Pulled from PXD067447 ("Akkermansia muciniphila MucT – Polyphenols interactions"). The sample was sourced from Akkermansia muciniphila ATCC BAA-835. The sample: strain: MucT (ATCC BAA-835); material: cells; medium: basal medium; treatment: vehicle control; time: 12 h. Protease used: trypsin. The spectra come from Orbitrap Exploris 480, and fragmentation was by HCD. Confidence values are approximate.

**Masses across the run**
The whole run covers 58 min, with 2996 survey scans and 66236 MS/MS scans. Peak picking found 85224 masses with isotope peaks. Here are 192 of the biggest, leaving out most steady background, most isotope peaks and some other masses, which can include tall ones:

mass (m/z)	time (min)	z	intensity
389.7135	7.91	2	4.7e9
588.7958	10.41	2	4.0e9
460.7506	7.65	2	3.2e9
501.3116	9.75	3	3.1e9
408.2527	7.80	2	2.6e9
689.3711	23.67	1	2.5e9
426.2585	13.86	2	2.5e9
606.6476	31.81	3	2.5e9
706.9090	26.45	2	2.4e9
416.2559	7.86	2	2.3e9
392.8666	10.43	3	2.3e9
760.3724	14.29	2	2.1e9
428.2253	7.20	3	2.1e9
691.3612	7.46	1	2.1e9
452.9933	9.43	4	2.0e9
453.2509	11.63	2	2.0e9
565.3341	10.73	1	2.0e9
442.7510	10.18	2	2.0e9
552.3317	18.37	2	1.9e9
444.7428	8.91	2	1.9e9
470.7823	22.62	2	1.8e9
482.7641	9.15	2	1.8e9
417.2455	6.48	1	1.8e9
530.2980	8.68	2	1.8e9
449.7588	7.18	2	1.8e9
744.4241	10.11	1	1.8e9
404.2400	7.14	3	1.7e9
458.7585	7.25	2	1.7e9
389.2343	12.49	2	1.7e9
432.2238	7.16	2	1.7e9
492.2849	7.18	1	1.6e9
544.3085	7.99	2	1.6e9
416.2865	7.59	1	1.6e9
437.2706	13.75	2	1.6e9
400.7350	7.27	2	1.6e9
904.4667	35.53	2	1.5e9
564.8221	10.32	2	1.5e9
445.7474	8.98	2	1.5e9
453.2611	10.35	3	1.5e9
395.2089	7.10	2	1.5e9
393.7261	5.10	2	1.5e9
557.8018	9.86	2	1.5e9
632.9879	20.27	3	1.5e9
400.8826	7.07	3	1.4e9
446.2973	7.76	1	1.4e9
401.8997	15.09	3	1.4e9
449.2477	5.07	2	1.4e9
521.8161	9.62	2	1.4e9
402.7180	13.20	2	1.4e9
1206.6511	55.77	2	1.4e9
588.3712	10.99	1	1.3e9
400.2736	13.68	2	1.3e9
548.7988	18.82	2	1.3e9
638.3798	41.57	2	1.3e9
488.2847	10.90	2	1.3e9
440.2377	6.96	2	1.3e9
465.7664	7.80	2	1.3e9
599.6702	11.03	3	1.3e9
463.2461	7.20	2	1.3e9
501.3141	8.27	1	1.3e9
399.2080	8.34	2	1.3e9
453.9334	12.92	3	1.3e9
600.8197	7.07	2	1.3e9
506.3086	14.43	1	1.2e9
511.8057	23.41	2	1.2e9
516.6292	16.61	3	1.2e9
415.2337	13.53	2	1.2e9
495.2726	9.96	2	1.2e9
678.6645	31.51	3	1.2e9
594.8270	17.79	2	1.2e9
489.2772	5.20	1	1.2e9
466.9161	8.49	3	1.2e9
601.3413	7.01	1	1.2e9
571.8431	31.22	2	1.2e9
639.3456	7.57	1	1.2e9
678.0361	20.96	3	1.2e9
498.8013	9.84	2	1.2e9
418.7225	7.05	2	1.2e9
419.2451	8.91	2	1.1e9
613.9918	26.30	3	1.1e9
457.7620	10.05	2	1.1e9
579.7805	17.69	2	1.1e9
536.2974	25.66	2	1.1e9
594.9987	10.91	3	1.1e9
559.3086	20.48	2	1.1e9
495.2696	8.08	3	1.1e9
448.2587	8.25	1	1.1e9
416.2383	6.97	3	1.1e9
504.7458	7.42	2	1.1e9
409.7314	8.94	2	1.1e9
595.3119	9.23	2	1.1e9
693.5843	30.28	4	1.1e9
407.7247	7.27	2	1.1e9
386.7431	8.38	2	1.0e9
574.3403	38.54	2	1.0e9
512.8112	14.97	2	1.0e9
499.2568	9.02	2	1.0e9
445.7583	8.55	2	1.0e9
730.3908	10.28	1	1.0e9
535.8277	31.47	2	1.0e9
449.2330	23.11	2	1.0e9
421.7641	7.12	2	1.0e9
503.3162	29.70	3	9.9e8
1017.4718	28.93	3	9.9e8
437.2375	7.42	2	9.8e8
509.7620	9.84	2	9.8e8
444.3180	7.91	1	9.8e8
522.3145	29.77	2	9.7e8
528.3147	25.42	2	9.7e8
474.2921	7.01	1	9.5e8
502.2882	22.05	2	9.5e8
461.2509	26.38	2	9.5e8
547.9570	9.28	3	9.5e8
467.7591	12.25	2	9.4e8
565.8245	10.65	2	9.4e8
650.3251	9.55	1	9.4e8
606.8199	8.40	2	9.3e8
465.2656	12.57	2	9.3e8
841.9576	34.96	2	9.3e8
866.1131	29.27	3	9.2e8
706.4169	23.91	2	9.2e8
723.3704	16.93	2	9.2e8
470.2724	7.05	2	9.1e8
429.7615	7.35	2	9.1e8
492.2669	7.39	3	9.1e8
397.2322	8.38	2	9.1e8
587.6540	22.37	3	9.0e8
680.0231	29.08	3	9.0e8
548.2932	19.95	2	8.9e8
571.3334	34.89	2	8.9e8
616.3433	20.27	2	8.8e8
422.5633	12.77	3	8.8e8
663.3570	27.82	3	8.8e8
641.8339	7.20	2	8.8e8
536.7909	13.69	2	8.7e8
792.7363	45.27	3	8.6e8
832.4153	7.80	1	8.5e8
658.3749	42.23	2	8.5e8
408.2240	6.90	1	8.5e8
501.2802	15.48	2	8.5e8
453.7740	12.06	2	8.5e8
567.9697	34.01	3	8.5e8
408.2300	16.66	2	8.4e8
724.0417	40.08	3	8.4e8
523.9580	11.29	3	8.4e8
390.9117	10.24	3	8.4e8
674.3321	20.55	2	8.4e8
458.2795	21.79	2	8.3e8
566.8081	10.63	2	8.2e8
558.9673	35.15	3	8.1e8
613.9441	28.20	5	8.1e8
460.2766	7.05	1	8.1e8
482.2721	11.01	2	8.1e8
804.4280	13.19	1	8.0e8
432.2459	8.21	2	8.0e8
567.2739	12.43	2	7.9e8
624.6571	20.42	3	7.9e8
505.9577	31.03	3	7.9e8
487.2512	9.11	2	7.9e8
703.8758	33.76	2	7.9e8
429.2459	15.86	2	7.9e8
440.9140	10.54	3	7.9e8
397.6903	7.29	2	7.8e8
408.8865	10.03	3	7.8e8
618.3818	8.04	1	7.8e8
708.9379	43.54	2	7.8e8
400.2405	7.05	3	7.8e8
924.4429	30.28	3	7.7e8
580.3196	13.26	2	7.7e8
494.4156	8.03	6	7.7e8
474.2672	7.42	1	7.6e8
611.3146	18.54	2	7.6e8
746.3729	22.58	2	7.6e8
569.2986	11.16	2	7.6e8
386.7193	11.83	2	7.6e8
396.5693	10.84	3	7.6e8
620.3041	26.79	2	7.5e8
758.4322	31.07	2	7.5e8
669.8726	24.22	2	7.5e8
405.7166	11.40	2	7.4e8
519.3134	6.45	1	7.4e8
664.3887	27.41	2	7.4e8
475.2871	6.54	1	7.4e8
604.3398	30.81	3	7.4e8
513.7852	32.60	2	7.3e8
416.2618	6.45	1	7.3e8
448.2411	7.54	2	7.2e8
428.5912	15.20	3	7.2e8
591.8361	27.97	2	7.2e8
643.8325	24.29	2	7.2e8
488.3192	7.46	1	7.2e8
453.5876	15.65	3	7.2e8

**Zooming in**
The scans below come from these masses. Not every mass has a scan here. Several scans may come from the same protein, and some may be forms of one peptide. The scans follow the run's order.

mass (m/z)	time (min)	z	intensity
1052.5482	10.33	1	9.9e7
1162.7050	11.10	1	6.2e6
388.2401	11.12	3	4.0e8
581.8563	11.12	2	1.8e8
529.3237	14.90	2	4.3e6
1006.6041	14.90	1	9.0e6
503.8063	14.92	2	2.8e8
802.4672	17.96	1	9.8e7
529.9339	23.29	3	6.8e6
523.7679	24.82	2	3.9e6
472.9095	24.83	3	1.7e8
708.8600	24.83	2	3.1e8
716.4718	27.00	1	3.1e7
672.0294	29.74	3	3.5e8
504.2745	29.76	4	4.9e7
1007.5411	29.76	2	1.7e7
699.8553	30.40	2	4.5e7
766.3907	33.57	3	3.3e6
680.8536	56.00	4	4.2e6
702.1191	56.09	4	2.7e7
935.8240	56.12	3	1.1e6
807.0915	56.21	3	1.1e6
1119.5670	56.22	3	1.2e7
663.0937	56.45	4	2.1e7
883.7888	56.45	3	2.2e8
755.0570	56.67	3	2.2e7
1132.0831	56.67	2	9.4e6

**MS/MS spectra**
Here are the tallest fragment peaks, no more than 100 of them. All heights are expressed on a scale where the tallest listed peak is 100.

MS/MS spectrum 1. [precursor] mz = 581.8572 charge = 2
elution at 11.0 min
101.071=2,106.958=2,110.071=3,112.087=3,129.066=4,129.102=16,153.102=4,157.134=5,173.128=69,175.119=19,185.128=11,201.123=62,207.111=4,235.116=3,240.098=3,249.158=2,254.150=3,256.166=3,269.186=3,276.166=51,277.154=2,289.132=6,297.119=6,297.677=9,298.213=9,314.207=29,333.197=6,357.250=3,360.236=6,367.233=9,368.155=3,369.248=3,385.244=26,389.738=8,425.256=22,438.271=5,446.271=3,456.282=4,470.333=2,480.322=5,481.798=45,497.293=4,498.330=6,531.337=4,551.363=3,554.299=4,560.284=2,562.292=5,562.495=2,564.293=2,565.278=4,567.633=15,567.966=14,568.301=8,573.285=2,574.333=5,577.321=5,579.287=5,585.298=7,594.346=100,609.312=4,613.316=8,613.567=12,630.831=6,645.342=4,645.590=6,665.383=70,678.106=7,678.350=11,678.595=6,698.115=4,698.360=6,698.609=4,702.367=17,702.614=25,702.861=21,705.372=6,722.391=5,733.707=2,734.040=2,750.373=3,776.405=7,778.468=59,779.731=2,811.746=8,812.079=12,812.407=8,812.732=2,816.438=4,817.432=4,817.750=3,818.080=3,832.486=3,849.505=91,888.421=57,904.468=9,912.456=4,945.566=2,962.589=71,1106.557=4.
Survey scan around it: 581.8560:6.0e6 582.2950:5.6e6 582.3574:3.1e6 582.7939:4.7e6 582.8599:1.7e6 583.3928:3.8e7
Interpreted peaks: 175.119 [y1 +R]; 360.236 [y3 +GK]; 497.293 [y4 +H]; 594.346 [y5 +P]; 297.677 [y5^2]; 665.383 [y6 +A]; 333.197 [y6^2]; 778.468 [y7 +L]; 389.738 [y7^2]; 849.505 [y8 +A]; 425.256 [y8^2]; 962.589 [y9 +I]; 481.798 [y9^2]; 531.337 [y10^2 +V]; 201.123 [b2 +TV]; 314.207 [b3 +I]; 385.244 [b4 +A]; 498.330 [b5 +L]; 577.321 [y5-17]; 832.486 [y8-17]; 945.566 [y9-17]; 367.233 [b4-18]; 480.322 [b5-18]; 173.128 [a2]; 357.250 [a4]; 470.333 [a5]; 157.134 [internal IA-28]; 185.128 [internal IA]; 256.166 [internal ALA]; 298.213 [internal IAL]; 369.248 [internal IALA]; 110.071 [immonium H]; 112.087 [immonium R-17]
What it could be:
- TVIALAPHGKR: 99%
Probably co-isolated: EQGAAMQTAVR/2 at m/z 581.29, with 446.271 [y4]; 574.333 [y5]; 705.372 [y6]; 776.405 [y7]; 904.468 [y9]

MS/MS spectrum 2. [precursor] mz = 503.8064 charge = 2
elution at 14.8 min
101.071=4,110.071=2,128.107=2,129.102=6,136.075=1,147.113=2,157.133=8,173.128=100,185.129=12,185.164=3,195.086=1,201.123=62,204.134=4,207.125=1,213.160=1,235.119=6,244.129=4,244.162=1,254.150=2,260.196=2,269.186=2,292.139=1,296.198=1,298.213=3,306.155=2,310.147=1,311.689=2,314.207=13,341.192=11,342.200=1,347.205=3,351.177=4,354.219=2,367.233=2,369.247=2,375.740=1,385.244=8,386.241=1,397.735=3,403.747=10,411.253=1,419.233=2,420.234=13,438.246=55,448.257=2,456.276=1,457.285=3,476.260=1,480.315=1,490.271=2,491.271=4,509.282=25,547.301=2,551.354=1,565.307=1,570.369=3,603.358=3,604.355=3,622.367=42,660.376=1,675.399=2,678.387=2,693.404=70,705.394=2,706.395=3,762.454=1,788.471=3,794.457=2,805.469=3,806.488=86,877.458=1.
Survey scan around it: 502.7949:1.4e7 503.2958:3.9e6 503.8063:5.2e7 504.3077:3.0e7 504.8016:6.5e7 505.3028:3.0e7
Against scan 1, this peptide measures about 156.10 Da lighter. Shared peaks include scan 1's b2, b3 and b4. Moved by the same mass: scan 1's y3 to 204.134 (y2 here), y4 to 341.192 (y3 here), y5 to 438.246 (y4 here), y6 to 509.282 (y5 here), y7 to 622.367 (y6 here).
Interpreted peaks: 147.113 [y1 +K]; 204.134 [y2 +G]; 341.192 [y3 +H]; 438.246 [y4 +P]; 509.282 [y5 +A]; 622.367 [y6 +L]; 311.689 [y6^2]; 693.404 [y7 +A]; 347.205 [y7^2]; 806.488 [y8 +I]; 403.747 [y8^2]; 201.123 [b2 +TV]; 314.207 [b3 +I]; 385.244 [b4 +A]; 129.102 [y1-18]; 420.234 [y4-18]; 296.198 [b3-18]; 367.233 [b4-18]; 480.315 [b5-18]; 551.354 [b6-18]; 173.128 [a2]; 157.133 [internal IA-28]; 185.129 [internal IA]; 185.164 [internal VI-28]; 195.086 [internal HG]; 207.125 [internal PH-28]; 213.160 [internal VI]; 235.119 [internal PH]; 292.139 [internal PHG]; 298.213 [internal IAL]; 306.155 [internal APH]; 369.247 [internal IALA]; 110.071 [immonium H]
What it could be:
- TVIALAPHGK: 99%

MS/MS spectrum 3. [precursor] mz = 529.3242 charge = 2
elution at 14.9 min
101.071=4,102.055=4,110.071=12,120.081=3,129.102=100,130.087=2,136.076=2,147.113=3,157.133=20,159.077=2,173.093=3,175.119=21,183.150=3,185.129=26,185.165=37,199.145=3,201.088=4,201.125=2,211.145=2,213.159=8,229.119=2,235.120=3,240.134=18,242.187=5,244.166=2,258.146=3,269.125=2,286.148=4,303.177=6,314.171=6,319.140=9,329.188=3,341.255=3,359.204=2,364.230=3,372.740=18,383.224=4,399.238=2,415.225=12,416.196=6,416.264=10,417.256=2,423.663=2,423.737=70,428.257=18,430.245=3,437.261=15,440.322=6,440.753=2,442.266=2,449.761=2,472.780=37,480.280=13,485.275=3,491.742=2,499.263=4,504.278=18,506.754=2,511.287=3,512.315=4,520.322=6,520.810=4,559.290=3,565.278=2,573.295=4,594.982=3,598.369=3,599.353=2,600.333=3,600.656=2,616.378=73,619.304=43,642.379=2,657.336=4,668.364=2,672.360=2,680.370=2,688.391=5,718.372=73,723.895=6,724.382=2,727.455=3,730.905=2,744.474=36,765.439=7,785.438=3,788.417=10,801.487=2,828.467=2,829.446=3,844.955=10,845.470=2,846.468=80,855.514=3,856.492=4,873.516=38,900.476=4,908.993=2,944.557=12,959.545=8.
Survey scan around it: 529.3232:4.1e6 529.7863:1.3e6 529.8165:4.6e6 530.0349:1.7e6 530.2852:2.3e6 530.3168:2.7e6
Interpreted peaks: 175.119 [y1 +R]; 303.177 [y2 +Q]; 416.264 [y3 +L]; 616.378 [y5 +SL]; 744.474 [y6 +K]; 372.740 [y6^2]; 873.516 [y7 +E]; 437.261 [y7^2]; 944.557 [y8 +A]; 472.780 [y8^2]; 185.129 [b2 +LA]; 314.171 [b3 +E]; 442.266 [b4 +K]; 642.379 [b6 +SL]; 286.148 [y2-17]; 399.238 [y3-17]; 512.315 [y4-17]; 598.369 [y5-18]; 599.353 [y5-17]; 364.230 [y6-17^2]; 856.492 [y7-17]; 428.257 [y7-18^2]; 511.287 [b5-18]; 157.133 [a2]; 520.322 [prec-18^2]; 520.810 [prec-17^2]; 101.071 [immonium Q]; 102.055 [immonium E]
What it could be:
- LAEKSLLQR: 99%
Probably co-isolated: VIKVDSIER/2 at m/z 529.82, with 213.159 [b2]; 341.255 [b3]; 440.322 [b4]; 504.278 [y4]; 619.304 [y5]; 718.372 [y6]; 846.468 [y7]

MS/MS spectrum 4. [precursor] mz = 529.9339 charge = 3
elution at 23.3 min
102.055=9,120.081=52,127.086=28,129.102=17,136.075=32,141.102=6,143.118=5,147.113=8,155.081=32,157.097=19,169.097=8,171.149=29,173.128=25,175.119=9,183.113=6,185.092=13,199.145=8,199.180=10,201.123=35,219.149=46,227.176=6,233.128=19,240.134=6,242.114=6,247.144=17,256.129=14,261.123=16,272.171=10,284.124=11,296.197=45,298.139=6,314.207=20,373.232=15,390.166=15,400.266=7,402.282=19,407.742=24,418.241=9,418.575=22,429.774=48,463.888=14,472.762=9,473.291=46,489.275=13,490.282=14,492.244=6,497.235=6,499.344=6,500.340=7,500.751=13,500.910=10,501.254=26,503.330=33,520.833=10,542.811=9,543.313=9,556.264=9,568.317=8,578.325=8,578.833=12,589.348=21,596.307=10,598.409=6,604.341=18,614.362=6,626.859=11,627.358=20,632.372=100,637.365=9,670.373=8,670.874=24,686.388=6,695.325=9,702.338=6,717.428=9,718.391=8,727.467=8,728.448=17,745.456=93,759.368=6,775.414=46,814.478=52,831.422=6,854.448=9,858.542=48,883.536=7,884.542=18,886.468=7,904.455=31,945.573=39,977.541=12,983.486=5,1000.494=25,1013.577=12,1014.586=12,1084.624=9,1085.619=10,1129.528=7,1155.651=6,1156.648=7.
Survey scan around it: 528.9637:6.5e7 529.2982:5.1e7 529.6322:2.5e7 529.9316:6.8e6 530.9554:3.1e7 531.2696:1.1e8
Interpreted peaks: 147.113 [y1 +K]; 637.365 [y5]; 1000.494 [y8 +PCY]; 500.751 [y8^2]; 1129.528 [y9 +E]; 695.325 [y11^2 +PY]; 463.888 [y11^3]; 199.145 [b2 +VV]; 296.197 [b3 +P]; 129.102 [y1-18]; 492.244 [y4-17]; 556.264 [y9-18^2]; 171.149 [a2]; 102.055 [immonium E]; 120.081 [immonium F]; 136.075 [immonium Y]
What it could be:
- VVPYEPCYKNTFK: 90%
Probably co-isolated: GPEGEVMALR/2 at m/z 529.77, with 155.081 [b2]; 175.119 [y1]; 284.124 [b3]; 490.282 [y4]; 589.348 [y5]; 718.391 [y6]; 775.414 [y7]; 904.455 [y8]

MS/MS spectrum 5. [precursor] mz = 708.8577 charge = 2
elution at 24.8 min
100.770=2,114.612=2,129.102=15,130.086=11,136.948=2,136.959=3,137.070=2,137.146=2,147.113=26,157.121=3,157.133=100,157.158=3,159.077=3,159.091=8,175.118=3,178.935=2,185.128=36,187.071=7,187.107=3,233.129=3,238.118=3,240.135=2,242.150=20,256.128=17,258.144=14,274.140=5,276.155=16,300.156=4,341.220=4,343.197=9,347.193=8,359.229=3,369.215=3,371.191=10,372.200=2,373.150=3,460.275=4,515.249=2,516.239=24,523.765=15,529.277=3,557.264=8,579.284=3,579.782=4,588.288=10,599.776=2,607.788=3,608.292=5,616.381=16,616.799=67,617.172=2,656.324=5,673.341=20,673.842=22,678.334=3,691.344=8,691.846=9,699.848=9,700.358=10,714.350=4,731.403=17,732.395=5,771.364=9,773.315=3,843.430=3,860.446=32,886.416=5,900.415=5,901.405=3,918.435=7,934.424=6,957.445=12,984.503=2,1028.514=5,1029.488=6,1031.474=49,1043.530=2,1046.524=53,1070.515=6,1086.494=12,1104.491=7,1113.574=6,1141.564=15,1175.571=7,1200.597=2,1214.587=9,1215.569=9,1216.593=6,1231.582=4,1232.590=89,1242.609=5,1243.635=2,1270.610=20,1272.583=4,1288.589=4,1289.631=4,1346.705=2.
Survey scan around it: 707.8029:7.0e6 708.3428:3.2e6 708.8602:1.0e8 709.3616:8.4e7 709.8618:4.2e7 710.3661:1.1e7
Interpreted peaks: 147.113 [y1 +K]; 276.155 [y2 +E]; 347.193 [y3 +A]; 460.275 [y4 +L]; 616.381 [y5 +R]; 731.403 [y6 +D]; 860.446 [y7 +E]; 1046.524 [y8 +W]; 523.765 [y8^2]; 1175.571 [y9 +E]; 588.288 [y9^2]; 1232.590 [y10 +G]; 616.799 [y10^2]; 673.341 [y11^2 +I]; 185.128 [b2 +AI]; 242.150 [b3 +G]; 371.191 [b4 +E]; 957.445 [b8]; 1070.515 [b9 +L]; 1141.564 [b10 +A]; 1270.610 [b11 +E]; 129.102 [y1-18]; 130.086 [y1-17]; 258.144 [y2-18]; 843.430 [y7-17]; 1028.514 [y8-18]; 1029.488 [y8-17]; 515.249 [y8-17^2]; 579.284 [y9-18^2]; 1214.587 [y10-18]; 1215.569 [y10-17]; 607.788 [y10-18^2]; 608.292 [y10-17^2]; 157.133 [a2]; 343.197 [a4]; 1113.574 [a10]; 1242.609 [a11]; 699.848 [prec-18^2]; 159.077 [internal GE-28]; 187.071 [internal GE]; 300.156 [internal IGE]; 373.150 [internal GEW]; 159.091 [immonium W]; 579.782 [y9-18^2 M+1]; 673.842 [y11^2 M+1]
What it could be:
- AIGEWEDRLAEK: 99%
Probably co-isolated: VSSLPYDVMNHR/2 at m/z 709.35, with 175.118 [y1]; 187.107 [b2]; 274.140 [b3]; 557.264 [y4]; 934.424 [y7]; 1031.474 [y8]; 1231.582 [y10]

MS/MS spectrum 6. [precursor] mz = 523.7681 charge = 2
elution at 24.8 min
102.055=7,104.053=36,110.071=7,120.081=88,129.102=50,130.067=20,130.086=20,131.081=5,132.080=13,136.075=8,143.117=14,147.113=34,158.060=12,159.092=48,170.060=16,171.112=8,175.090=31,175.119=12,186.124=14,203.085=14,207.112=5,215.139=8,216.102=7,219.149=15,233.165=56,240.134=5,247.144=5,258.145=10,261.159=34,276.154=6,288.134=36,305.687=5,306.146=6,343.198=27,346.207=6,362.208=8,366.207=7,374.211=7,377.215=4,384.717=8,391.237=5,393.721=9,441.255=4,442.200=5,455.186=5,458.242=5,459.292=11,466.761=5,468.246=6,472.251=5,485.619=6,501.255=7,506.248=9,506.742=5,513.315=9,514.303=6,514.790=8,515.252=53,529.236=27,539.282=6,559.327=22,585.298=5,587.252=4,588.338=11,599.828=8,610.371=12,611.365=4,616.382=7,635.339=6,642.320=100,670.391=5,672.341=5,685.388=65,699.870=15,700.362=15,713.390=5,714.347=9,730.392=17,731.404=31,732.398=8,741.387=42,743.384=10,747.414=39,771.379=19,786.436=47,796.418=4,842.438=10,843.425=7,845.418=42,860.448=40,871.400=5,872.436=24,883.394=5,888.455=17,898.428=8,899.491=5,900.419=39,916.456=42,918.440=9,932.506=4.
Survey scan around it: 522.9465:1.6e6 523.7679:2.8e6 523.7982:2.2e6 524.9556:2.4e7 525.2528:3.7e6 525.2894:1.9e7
Compared with scan 5, the neutral mass is about 370.18 Da lighter. The two peak together, so the shorter may have broken off the longer in the ion source. Shared peaks include that scan's y1, y2, y5, y6 and y7. Moved by the same mass: scan 5's b8 to 587.252 (b4 here), b10 to 771.379 (b6 here), b11 to 900.419 (b7 here).
Interpreted peaks: 147.113 [y1 +K]; 276.154 [y2 +E]; 616.382 [y5 +RLA]; 731.404 [y6 +D]; 366.207 [y6^2]; 860.448 [y7 +E]; 587.252 [b4]; 771.379 [b6 +LA]; 900.419 [b7 +E]; 129.102 [y1-18]; 130.086 [y1-17]; 258.145 [y2-18]; 713.390 [y6-18]; 842.438 [y7-18]; 843.425 [y7-17]; 883.394 [b7-17]; 442.200 [b7-17^2]; 288.134 [a2]; 743.384 [a6]; 515.252 [prec-17^2]; 102.055 [immonium E]; 159.092 [immonium W]
What it could be:
- WEDRLAEK: 99%

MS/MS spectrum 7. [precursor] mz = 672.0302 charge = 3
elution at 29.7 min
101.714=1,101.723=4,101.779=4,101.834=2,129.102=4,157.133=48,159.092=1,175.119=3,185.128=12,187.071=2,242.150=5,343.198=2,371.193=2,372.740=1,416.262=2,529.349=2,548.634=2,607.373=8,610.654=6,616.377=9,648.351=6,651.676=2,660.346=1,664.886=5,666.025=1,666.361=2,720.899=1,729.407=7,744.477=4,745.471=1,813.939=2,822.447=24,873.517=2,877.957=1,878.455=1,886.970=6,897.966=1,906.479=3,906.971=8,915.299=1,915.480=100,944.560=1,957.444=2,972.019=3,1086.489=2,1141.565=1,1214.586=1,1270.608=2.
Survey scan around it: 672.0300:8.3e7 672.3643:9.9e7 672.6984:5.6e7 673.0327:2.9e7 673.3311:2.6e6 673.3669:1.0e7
Against scan 5, the neutral mass is about 597.37 Da heavier. Shared peaks include scan 5's b2, b3, b4, b8, b10 and b11. Shifted by that mass, divided by the ion's charge: that scan's y1 to 744.477 (y6 here), y2 to 873.517 (y7 here), y3 to 944.560 (y8 here), y8^2 to 822.447 (y13^2 here), y9^2 to 886.970 (y14^2 here).
Interpreted peaks: 175.119 [y1 +R]; 416.262 [y3 +LQ]; 529.349 [y4 +L]; 616.377 [y5 +S]; 744.477 [y6 +K]; 372.740 [y6^2]; 873.517 [y7 +E]; 944.560 [y8 +A]; 607.373 [y10^2 +RL]; 664.886 [y11^2 +D]; 729.407 [y12^2 +E]; 822.447 [y13^2 +W]; 886.970 [y14^2 +E]; 915.480 [y15^2 +G]; 610.654 [y15^3]; 972.019 [y16^2 +I]; 648.351 [y16^3]; 185.128 [b2 +AI]; 242.150 [b3 +G]; 371.193 [b4 +E]; 957.444 [b8]; 1141.565 [b10 +LA]; 1270.608 [b11 +E]; 720.899 [y12-17^2]; 813.939 [y13-17^2]; 877.957 [y14-18^2]; 878.455 [y14-17^2]; 906.479 [y15-18^2]; 906.971 [y15-17^2]; 157.133 [a2]; 343.198 [a4]; 666.025 [prec-18^3]; 187.071 [internal GE]; 159.092 [immonium W]; 666.361 [prec-18^3 M+1]
What it could be:
- AIGEWEDRLAEKSLLQR: 99%

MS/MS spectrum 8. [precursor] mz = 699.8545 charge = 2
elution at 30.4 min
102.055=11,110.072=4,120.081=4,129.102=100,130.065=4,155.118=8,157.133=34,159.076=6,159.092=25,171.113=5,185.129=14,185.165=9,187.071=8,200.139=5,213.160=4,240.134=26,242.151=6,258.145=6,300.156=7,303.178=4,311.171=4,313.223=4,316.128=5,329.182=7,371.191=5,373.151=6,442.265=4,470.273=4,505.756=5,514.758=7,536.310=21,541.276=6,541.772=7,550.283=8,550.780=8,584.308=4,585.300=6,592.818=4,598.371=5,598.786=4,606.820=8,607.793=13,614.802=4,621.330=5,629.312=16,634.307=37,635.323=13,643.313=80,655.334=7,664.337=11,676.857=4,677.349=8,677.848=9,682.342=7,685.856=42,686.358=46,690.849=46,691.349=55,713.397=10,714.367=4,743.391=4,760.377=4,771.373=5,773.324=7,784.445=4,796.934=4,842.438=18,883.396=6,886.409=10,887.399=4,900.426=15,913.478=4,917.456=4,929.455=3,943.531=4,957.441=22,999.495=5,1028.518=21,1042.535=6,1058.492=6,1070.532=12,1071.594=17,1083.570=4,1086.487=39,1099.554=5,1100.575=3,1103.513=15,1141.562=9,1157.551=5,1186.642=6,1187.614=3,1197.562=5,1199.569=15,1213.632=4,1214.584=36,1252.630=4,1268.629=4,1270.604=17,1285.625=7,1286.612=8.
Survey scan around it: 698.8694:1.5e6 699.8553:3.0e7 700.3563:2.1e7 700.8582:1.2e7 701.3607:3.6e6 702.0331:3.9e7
Interpreted peaks: nothing assigned
What it could be: no reliable match

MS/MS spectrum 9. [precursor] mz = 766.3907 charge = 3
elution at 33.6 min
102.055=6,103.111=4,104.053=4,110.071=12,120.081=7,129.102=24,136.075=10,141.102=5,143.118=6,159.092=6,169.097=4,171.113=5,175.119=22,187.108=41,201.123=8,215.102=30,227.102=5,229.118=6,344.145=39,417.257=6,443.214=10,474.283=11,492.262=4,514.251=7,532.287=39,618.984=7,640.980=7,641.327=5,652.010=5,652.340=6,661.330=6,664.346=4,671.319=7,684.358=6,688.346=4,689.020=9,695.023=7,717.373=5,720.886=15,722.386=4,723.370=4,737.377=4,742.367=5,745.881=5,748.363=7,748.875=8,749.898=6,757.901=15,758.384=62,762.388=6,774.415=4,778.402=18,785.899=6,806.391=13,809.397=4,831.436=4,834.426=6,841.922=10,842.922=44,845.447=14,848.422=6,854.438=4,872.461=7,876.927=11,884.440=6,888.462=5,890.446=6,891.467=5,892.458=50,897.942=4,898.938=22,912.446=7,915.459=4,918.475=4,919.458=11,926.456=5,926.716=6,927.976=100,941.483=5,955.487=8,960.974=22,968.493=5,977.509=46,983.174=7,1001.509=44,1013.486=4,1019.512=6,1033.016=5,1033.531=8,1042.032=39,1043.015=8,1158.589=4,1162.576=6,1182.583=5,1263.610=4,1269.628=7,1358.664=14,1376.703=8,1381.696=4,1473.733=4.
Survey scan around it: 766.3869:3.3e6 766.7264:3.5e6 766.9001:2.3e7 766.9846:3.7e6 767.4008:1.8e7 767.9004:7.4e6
Interpreted peaks: 175.119 [y1 +R]; 474.283 [y3 +LW]; 492.262 [y7^2]; 664.346 [y10^2 +SKE]; 720.886 [y11^2 +I]; 778.402 [y12^2 +D]; 842.922 [y13^2 +E]; 892.458 [y14^2 +V]; 927.976 [y15^2 +A]; 977.509 [y16^2 +V]; 652.010 [y16^3]; 1042.032 [y17^2 +E]; 695.023 [y17^3]; 215.102 [b2 +DV]; 344.145 [b3 +E]; 443.214 [b4 +V]; 514.251 [b5 +A]; 742.367 [b7 +VE]; 912.446 [b16^2]; 919.458 [y15-17^2]; 187.108 [a2]; 143.118 [internal VA-28]; 171.113 [internal VA]; 201.123 [internal IS]; 229.118 [internal VE]; 102.055 [immonium E]; 110.071 [immonium H]; 159.092 [immonium W]; 652.340 [y16^3 M+1]
What it could be:
- DVEVAVEDISKETRHDLWR: 99%
Probably co-isolated: RLFDEIAPLCAER/2 at m/z 766.90, with 532.287 [b4]; 661.330 [b5]; 688.346 [y6]; 774.415 [b6]; 845.447 [b7]; 872.461 [y8]; 1001.509 [y9]; 1263.610 [y11]

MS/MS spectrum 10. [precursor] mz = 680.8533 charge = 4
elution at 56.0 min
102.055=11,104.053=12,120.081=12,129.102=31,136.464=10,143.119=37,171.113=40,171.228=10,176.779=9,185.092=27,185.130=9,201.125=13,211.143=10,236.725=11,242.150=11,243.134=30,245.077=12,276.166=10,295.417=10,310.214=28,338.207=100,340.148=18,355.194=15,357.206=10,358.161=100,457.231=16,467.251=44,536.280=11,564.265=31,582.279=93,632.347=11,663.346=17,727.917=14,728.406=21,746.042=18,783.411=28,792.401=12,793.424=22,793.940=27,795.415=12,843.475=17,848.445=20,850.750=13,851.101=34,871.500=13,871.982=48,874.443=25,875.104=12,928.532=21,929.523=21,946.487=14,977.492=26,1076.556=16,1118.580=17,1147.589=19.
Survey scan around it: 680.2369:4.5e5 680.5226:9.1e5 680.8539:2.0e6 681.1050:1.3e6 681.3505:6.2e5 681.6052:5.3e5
Interpreted peaks: 276.166 [y2 +TR]; 848.445 [y7]; 977.492 [y8 +E]; 1076.556 [y9 +V]; 1147.589 [y10 +A]; 795.415 [y14^2]; 946.487 [y16^2 +C[Propionamide]K]; 783.411 [y20^3]; 874.443 [y23^3 +AAM]; 171.113 [b2 +VA]; 242.150 [b3 +A]; 143.119 [a2]; 340.148 [internal EDI-18]; 358.161 [internal EDI]; 457.231 [internal VEDI]; 102.055 [immonium E]; 104.053 [immonium M]
What it could be:
- VAAMLTELC[Propionamide]KDVEVAVEDISKETR: 35%
- another sequence or form: 65%

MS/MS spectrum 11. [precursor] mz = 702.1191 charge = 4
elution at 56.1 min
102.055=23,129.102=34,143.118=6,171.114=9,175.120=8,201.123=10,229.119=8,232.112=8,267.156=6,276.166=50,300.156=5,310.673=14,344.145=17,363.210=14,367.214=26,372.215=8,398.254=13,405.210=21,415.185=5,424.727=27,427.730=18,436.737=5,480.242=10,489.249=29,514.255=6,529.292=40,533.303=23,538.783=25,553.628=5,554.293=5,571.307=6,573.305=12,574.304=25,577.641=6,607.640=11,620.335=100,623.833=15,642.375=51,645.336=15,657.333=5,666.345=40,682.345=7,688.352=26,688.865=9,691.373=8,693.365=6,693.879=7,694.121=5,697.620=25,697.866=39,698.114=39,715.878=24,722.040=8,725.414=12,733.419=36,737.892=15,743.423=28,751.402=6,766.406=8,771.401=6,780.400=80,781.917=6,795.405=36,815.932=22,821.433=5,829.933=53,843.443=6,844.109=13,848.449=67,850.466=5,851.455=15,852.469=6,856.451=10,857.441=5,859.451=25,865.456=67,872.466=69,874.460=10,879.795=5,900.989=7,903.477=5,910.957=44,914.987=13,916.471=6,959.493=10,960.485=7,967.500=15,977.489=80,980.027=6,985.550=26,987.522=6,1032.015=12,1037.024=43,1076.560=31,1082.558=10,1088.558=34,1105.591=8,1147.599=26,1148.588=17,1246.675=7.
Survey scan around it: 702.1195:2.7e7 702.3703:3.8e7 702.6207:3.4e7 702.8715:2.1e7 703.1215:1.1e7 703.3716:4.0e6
Interpreted peaks: 175.120 [y1 +R]; 276.166 [y2 +T]; 405.210 [y3 +E]; 533.303 [y4 +K]; 267.156 [y4^2]; 620.335 [y5 +S]; 310.673 [y5^2]; 733.419 [y6 +I]; 367.214 [y6^2]; 848.449 [y7 +D]; 424.727 [y7^2]; 977.489 [y8 +E]; 489.249 [y8^2]; 1076.560 [y9 +V]; 538.783 [y9^2]; 1147.599 [y10 +A]; 574.304 [y10^2]; 1246.675 [y11 +V]; 623.833 [y11^2]; 688.352 [y12^2 +E]; 737.892 [y13^2 +V]; 795.405 [y14^2 +D]; 859.451 [y15^2 +K]; 573.305 [y15^3]; 910.957 [y16^2 +C]; 607.640 [y16^3]; 967.500 [y17^2 +L]; 645.336 [y17^3]; 1032.015 [y18^2 +E]; 722.040 [y19^3 +T]; 398.254 [b4]; 529.292 [b5 +M]; 642.375 [b6 +L]; 743.423 [b7 +T]; 372.215 [b7^2]; 872.466 [b8 +E]; 436.737 [b8^2]; 985.550 [b9 +L]; 1088.558 [b10 +C]; 666.345 [b12^2 +KD]; 715.878 [b13^2 +V]; 780.400 [b14^2 +E]; 829.933 [b15^2 +V]; 553.628 [b15^3]; 865.456 [b16^2 +A]; 914.987 [b17^2 +V]; 1037.024 [b19^2 +ED]; 844.109 [b23^3]; 480.242 [y8-18^2]; 725.414 [b7-18]; 363.210 [b7-18^2]; 427.730 [b8-18^2]; 657.333 [b12-18^2]; 771.401 [b14-18^2]; 856.451 [b16-18^2]; 697.620 [prec-18^4]; 697.866 [prec-17^4]; 143.118 [internal VA-28]; 171.114 [internal VA]; 201.123 [internal IS]; 229.119 [internal VE]; 232.112 [internal CK]; 300.156 [internal EVA]; 344.145 [internal DVE]; 415.185 [internal AVED]; 102.055 [immonium E]; 698.114 [prec-17^4 M+1]
What it could be:
- RVAAMLTELCKDVEVAVEDISKETR: 99%

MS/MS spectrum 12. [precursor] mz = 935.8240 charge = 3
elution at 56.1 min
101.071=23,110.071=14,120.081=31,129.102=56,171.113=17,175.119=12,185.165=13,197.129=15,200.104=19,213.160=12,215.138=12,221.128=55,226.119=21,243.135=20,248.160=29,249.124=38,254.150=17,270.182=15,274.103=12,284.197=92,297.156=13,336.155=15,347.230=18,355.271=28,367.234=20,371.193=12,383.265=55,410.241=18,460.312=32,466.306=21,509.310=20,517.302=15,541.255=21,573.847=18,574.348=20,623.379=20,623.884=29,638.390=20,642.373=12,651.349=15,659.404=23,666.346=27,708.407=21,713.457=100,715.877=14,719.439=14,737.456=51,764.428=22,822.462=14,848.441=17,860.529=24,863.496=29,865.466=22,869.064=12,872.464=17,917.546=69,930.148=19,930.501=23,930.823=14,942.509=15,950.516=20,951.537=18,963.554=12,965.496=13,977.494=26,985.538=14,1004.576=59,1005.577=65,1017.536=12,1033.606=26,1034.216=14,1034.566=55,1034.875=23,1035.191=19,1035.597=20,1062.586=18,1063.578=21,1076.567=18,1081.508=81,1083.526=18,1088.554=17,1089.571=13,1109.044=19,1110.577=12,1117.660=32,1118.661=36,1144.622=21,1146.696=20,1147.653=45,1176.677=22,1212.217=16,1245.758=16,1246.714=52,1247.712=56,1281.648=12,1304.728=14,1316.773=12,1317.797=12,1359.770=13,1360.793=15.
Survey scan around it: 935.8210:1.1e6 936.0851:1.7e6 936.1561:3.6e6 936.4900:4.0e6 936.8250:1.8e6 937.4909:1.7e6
Same neutral mass as scan 11, in a different charge state and at about the same time. The peaks in common include that scan's b10, b12^2, b13^2, b16^2, y1, y7, y8 and y9.
Interpreted peaks: 175.119 [y1 +R]; 848.441 [y7]; 977.494 [y8 +E]; 1076.567 [y9 +V]; 642.373 [b6]; 872.464 [b8 +TE]; 985.538 [b9 +L]; 1088.554 [b10 +C]; 666.346 [b12^2 +KD]; 715.877 [b13^2 +V]; 865.466 [b16^2 +EVA]; 120.081 [b2-17^2]; 930.148 [prec-17^3]
What it could be:
- RVAAMLTELCKDVEVAVEDISKETR: 90%
Probably co-isolated: LGIVPGTVPQALVAQLELSGFPGVLVTK/3 at m/z 935.22, with 171.113 [b2]; 248.160 [y2]; 284.197 [b3]; 347.230 [y3]; 383.265 [b4]; 460.312 [y4]; 638.390 [b7]; 713.457 [y7]; 737.456 [b8]; 917.546 [y9]; 1004.576 [y10]; 1033.606 [b11]; 1117.660 [y11]; 1245.758 [b13]

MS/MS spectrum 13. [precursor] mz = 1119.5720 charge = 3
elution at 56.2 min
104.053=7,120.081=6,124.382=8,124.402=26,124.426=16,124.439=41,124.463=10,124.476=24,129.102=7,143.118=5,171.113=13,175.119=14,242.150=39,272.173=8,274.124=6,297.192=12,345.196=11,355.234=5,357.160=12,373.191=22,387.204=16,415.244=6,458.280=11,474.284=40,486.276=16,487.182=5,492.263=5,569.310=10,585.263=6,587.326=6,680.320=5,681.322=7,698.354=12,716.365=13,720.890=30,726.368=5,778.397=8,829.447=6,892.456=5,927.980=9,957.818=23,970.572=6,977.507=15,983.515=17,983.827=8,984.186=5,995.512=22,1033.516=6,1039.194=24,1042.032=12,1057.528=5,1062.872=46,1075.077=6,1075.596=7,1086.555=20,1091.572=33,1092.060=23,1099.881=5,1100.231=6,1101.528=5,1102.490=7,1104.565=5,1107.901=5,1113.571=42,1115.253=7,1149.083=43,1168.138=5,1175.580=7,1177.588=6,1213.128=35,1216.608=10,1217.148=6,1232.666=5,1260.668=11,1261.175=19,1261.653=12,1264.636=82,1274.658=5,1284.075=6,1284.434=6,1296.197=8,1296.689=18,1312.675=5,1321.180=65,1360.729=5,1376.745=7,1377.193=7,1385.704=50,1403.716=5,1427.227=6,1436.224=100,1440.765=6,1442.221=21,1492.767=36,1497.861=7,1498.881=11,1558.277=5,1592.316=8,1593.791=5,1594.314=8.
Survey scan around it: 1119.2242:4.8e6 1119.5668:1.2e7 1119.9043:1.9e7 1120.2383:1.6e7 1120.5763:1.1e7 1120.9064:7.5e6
Against scan 9, this peptide measures about 1059.54 Da heavier. Shared peaks include scan 9's y3, y7^2, y11^2, y12^2, y14^2, y15^2, y16^2 and y17^2. Shifted by that mass, divided by the ion's charge: scan 9's b2 to 1274.658 (b12 here), b3 to 1403.716 (b13 here), b16^2 to 1442.221 (b26^2 here).
Interpreted peaks: 175.119 [y1 +R]; 474.284 [y3 +LW]; 726.368 [y5 +HD]; 983.515 [y7 +TR]; 492.263 [y7^2]; 1440.765 [y11]; 720.890 [y11^2]; 778.397 [y12^2 +D]; 892.456 [y14^2 +VE]; 927.980 [y15^2 +A]; 977.507 [y16^2 +V]; 1042.032 [y17^2 +E]; 1091.572 [y18^2 +V]; 1149.083 [y19^2 +D]; 1213.128 [y20^2 +K]; 1264.636 [y21^2 +C]; 1321.180 [y22^2 +L]; 1385.704 [y23^2 +E]; 1436.224 [y24^2 +T]; 1492.767 [y25^2 +L]; 1558.277 [y26^2 +M]; 1039.194 [y26^3]; 1593.791 [y27^2 +A]; 1062.872 [y27^3]; 1086.555 [y28^3 +A]; 171.113 [b2 +VA]; 242.150 [b3 +A]; 373.191 [b4 +M]; 486.276 [b5 +L]; 587.326 [b6 +T]; 716.365 [b7 +E]; 829.447 [b8 +L]; 1175.580 [b11 +CKD]; 1274.658 [b12 +V]; 1403.716 [b13 +E]; 1442.221 [b26^2]; 1033.516 [y17-17^2]; 1312.675 [y22-17^2]; 1377.193 [y23-17^2]; 1427.227 [y24-18^2]; 569.310 [b6-18]; 698.354 [b7-18]; 143.118 [a2]; 345.196 [a4]; 458.280 [a5]; 1113.571 [prec-18^3]; 274.124 [internal AAM]; 387.204 [internal AAML]; 104.053 [immonium M]
What it could be:
- VAAMLTELCKDVEVAVEDISKETRHDLWR: 99%

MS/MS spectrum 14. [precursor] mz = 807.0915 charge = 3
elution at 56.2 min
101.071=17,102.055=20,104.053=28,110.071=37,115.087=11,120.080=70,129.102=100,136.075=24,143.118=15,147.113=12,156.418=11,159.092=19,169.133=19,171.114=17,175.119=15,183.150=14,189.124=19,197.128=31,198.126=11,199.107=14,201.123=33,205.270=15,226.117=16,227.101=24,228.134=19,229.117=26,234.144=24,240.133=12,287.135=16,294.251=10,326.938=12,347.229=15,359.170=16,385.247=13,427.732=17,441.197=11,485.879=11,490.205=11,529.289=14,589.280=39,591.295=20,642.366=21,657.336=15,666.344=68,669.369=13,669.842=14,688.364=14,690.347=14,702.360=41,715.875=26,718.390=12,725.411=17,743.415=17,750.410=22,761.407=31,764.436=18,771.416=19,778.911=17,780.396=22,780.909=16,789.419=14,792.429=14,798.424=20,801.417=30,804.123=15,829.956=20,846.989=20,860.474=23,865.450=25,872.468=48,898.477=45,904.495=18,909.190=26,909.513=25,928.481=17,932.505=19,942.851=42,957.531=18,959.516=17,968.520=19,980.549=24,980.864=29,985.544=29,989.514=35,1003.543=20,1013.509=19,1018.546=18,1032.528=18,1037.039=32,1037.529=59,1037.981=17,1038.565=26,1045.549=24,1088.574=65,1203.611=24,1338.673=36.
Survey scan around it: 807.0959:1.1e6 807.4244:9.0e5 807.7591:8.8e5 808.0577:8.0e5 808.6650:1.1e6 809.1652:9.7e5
Against scan 11, the neutral mass is about 386.19 Da lighter. The peaks in common include that scan's b8, b9, b10, b12^2, b13^2, b14^2, b16^2 and b19^2. Moved by the same mass: scan 11's y4 to 147.113 (y1 here), y5 to 234.144 (y2 here), y6 to 347.229 (y3 here), y8 to 591.295 (y5 here), y10 to 761.407 (y7 here).
Interpreted peaks: 147.113 [y1 +K]; 234.144 [y2 +S]; 347.229 [y3 +I]; 591.295 [y5 +ED]; 761.407 [y7 +AV]; 860.474 [y8 +V]; 989.514 [y9 +E]; 1203.611 [y11 +DV]; 529.289 [b5]; 642.366 [b6 +L]; 743.415 [b7 +T]; 872.468 [b8 +E]; 985.544 [b9 +L]; 1088.574 [b10 +C]; 666.344 [b12^2 +KD]; 715.875 [b13^2 +V]; 780.396 [b14^2 +E]; 865.450 [b16^2 +VA]; 1037.039 [b19^2 +VED]; 129.102 [y1-18]; 120.080 [b2-17^2]; 725.411 [b7-18]; 427.732 [b8-18^2]; 968.520 [b9-17]; 657.336 [b12-18^2]; 801.417 [prec-17^3]; 102.055 [immonium E]; 104.053 [immonium M]
What it could be:
- RVAAMLTELCKDVEVAVEDISK: 99%

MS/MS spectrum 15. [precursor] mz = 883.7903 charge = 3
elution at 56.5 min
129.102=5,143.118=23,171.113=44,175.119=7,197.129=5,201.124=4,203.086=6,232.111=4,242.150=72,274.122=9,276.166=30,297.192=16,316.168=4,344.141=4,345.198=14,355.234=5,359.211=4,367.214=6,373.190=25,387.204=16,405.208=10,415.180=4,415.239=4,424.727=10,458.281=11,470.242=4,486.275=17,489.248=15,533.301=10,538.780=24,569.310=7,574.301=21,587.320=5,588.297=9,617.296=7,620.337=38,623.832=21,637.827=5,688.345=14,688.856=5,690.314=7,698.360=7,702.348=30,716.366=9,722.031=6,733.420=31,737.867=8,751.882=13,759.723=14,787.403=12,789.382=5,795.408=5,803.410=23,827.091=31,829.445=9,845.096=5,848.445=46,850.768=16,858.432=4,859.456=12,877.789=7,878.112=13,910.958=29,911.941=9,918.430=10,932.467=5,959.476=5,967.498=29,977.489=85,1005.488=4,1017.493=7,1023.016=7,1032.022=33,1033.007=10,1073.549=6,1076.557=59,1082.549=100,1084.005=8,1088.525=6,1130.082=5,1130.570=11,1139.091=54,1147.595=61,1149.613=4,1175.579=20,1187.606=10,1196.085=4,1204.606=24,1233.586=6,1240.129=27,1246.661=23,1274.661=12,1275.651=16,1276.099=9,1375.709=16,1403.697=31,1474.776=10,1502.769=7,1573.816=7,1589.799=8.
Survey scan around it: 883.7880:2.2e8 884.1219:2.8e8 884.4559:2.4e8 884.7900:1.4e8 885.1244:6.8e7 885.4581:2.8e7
Against scan 11, this peptide measures about 156.10 Da lighter. Shared peaks include scan 11's y10^2, y11, y11^2, y14^2, y15^2, y16^2, y17^2 and y18^2. Moved by the same mass: scan 11's b4 to 242.150 (b3 here), b5 to 373.190 (b4 here), b6 to 486.275 (b5 here), b7 to 587.320 (b6 here), b8 to 716.366 (b7 here).
Interpreted peaks: 175.119 [y1 +R]; 276.166 [y2 +T]; 405.208 [y3 +E]; 533.301 [y4 +K]; 620.337 [y5 +S]; 733.420 [y6 +I]; 367.214 [y6^2]; 848.445 [y7 +D]; 424.727 [y7^2]; 977.489 [y8 +E]; 489.248 [y8^2]; 1076.557 [y9 +V]; 538.780 [y9^2]; 1147.595 [y10 +A]; 574.301 [y10^2]; 1246.661 [y11 +V]; 623.832 [y11^2]; 1375.709 [y12 +E]; 1474.776 [y13 +V]; 1589.799 [y14 +D]; 795.408 [y14^2]; 859.456 [y15^2 +K]; 910.958 [y16^2 +C]; 967.498 [y17^2 +L]; 1032.022 [y18^2 +E]; 1082.549 [y19^2 +T]; 1139.091 [y20^2 +L]; 1204.606 [y21^2 +M]; 803.410 [y21^3]; 1240.129 [y22^2 +A]; 827.091 [y22^3]; 1275.651 [y23^2 +A]; 850.768 [y23^3]; 171.113 [b2 +VA]; 242.150 [b3 +A]; 373.190 [b4 +M]; 486.275 [b5 +L]; 587.320 [b6 +T]; 716.366 [b7 +E]; 829.445 [b8 +L]; 932.467 [b9 +C]; 1175.579 [b11 +KD]; 588.297 [b11^2]; 1274.661 [b12 +V]; 637.827 [b12^2]; 1403.697 [b13 +E]; 702.348 [b13^2]; 1502.769 [b14 +V]; 751.882 [b14^2]; 787.403 [b15^2 +A]; 1187.606 [b22^2]; 387.204 [y3-18]; 959.476 [y8-18]; 1130.570 [y10-17]; 1023.016 [y18-18^2]; 1073.549 [y19-18^2]; 1130.082 [y20-18^2]; 1196.085 [y21-17^2]; 569.310 [b6-18]; 698.360 [b7-18]; 143.118 [a2]; 345.198 [a4]; 458.281 [a5]; 877.789 [prec-18^3]; 878.112 [prec-17^3]; 201.124 [internal IS]; 203.086 [internal AM]; 232.111 [internal CK]; 274.122 [internal AAM]; 316.168 [internal AML]; 415.180 [internal AVED]
What it could be:
- VAAMLTELCKDVEVAVEDISKETR: 99%

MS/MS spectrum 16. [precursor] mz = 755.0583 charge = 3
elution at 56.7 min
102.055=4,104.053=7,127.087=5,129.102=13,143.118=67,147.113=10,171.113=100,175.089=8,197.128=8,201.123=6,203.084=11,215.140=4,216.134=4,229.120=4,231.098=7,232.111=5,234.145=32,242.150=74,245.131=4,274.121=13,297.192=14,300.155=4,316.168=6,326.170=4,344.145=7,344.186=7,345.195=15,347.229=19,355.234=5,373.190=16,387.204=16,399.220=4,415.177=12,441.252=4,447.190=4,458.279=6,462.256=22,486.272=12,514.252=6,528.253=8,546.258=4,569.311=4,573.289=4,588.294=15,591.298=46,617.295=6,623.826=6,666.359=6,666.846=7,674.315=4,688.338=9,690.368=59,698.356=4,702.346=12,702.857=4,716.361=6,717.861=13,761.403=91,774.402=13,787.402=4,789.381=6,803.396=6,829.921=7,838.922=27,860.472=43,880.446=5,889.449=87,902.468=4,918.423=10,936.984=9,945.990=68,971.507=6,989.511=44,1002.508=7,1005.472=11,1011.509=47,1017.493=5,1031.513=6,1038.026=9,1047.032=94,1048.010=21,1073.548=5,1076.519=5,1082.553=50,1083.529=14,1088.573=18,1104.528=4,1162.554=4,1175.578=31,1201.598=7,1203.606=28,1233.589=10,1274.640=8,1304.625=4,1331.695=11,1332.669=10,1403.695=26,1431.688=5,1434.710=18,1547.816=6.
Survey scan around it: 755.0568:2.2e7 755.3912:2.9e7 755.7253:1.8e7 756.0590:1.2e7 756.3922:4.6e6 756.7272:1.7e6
Compared with scan 14, the neutral mass is about 156.10 Da lighter. Shared peaks include that scan's y1, y2, y3, y5, y7, y8, y9 and y11. Shifted by that mass, divided by the ion's charge: scan 14's b5 to 373.190 (b4 here), b6 to 486.272 (b5 here), b8 to 716.361 (b7 here), b12^2 to 588.294 (b11^2 here), b14^2 to 702.346 (b13^2 here).
Interpreted peaks: 147.113 [y1 +K]; 234.145 [y2 +S]; 347.229 [y3 +I]; 462.256 [y4 +D]; 591.298 [y5 +E]; 690.368 [y6 +V]; 761.403 [y7 +A]; 860.472 [y8 +V]; 989.511 [y9 +E]; 1088.573 [y10 +V]; 1203.606 [y11 +D]; 1331.695 [y12 +K]; 666.359 [y12^2]; 1434.710 [y13 +C]; 717.861 [y13^2]; 1547.816 [y14 +L]; 774.402 [y14^2]; 838.922 [y15^2 +E]; 889.449 [y16^2 +T]; 945.990 [y17^2 +L]; 1011.509 [y18^2 +M]; 1047.032 [y19^2 +A]; 1082.553 [y20^2 +A]; 171.113 [b2 +VA]; 242.150 [b3 +A]; 373.190 [b4 +M]; 486.272 [b5 +L]; 716.361 [b7 +TE]; 1175.578 [b11]; 588.294 [b11^2]; 1274.640 [b12 +V]; 1403.695 [b13 +E]; 702.346 [b13^2]; 787.402 [b15^2 +VA]; 129.102 [y1-18]; 216.134 [y2-18]; 573.289 [y5-18]; 971.507 [y9-18]; 829.921 [y15-18^2]; 880.446 [y16-18^2]; 936.984 [y17-18^2]; 1002.508 [y18-18^2]; 1038.026 [y19-18^2]; 1073.548 [y20-18^2]; 569.311 [b6-18]; 698.356 [b7-18]; 143.118 [a2]; 345.195 [a4]; 458.279 [a5]; 175.089 [internal AM-28]; 197.128 [internal LT-18]; 201.123 [internal IS]; 203.084 [internal AM]; 215.140 [internal LT]; 229.120 [internal VE]; 231.098 [internal TE]; 232.111 [internal CK]; 245.131 [internal ML]; 274.121 [internal AAM]; 300.155 [internal EVA]; 316.168 [internal AML]; 344.145 [internal DVE]; 387.204 [internal AAML]; 399.220 [internal VEVA]; 447.190 [internal TELC]; 102.055 [immonium E]; 104.053 [immonium M]
What it could be:
- VAAMLTELCKDVEVAVEDISK: 99%

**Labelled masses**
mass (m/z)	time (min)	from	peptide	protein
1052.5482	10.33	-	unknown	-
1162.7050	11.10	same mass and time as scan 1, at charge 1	TVIALAPHGKR	Transcriptional regulator, MarR family with acetyltransferase activity (B2UQD2)
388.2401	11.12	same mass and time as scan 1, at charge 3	TVIALAPHGKR	Transcriptional regulator, MarR family with acetyltransferase activity (B2UQD2)
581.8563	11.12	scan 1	TVIALAPHGKR	Transcriptional regulator, MarR family with acetyltransferase activity (B2UQD2)
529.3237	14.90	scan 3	LAEKSLLQR	Transcriptional regulator, MarR family with acetyltransferase activity (B2UQD2)
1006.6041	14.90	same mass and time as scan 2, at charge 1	TVIALAPHGK	Transcriptional regulator, MarR family with acetyltransferase activity (B2UQD2)
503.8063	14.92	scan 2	TVIALAPHGK	Transcriptional regulator, MarR family with acetyltransferase activity (B2UQD2)
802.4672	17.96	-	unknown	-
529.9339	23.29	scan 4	VVPYEPCYKNTFK	Transcriptional regulator, MarR family with acetyltransferase activity (B2UQD2)
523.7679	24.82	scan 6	WEDRLAEK	Transcriptional regulator, MarR family with acetyltransferase activity (B2UQD2)
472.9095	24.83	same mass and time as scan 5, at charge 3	AIGEWEDRLAEK	Transcriptional regulator, MarR family with acetyltransferase activity (B2UQD2)
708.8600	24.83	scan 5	AIGEWEDRLAEK	Transcriptional regulator, MarR family with acetyltransferase activity (B2UQD2)
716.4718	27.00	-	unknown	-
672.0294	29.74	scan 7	AIGEWEDRLAEKSLLQR	Transcriptional regulator, MarR family with acetyltransferase activity (B2UQD2)
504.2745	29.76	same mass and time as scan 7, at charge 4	AIGEWEDRLAEKSLLQR	Transcriptional regulator, MarR family with acetyltransferase activity (B2UQD2)
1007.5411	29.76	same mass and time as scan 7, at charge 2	AIGEWEDRLAEKSLLQR	Transcriptional regulator, MarR family with acetyltransferase activity (B2UQD2)
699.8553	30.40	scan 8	unknown	-
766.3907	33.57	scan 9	DVEVAVEDISKETRHDLWR	Transcriptional regulator, MarR family with acetyltransferase activity (B2UQD2)
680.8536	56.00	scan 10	VAAMLTELC[Propionamide]KDVEVAVEDISKETR (only a guess)	Transcriptional regulator, MarR family with acetyltransferase activity (B2UQD2), if the peptide is right
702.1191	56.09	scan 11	RVAAMLTELCKDVEVAVEDISKETR	Transcriptional regulator, MarR family with acetyltransferase activity (B2UQD2)
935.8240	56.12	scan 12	RVAAMLTELCKDVEVAVEDISKETR	Transcriptional regulator, MarR family with acetyltransferase activity (B2UQD2)
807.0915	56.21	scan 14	RVAAMLTELCKDVEVAVEDISK	Transcriptional regulator, MarR family with acetyltransferase activity (B2UQD2)
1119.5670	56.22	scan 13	VAAMLTELCKDVEVAVEDISKETRHDLWR	Transcriptional regulator, MarR family with acetyltransferase activity (B2UQD2)
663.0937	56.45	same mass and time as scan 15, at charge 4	VAAMLTELCKDVEVAVEDISKETR	Transcriptional regulator, MarR family with acetyltransferase activity (B2UQD2)
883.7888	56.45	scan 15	VAAMLTELCKDVEVAVEDISKETR	Transcriptional regulator, MarR family with acetyltransferase activity (B2UQD2)
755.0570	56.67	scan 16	VAAMLTELCKDVEVAVEDISK	Transcriptional regulator, MarR family with acetyltransferase activity (B2UQD2)
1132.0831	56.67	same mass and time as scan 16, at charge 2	VAAMLTELCKDVEVAVEDISK	Transcriptional regulator, MarR family with acetyltransferase activity (B2UQD2)

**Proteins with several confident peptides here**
- Scans 1, 2, 3, 4, 5, 6, 7, 9, 11, 12, 13, 14, 15 and 16: 13 peptides of Transcriptional regulator, MarR family with acetyltransferase activity (Amuc_0834, B2UQD2). These scans cover residues 96-152 and 167-179 of its 318 residues. Scan 10 may belong here too.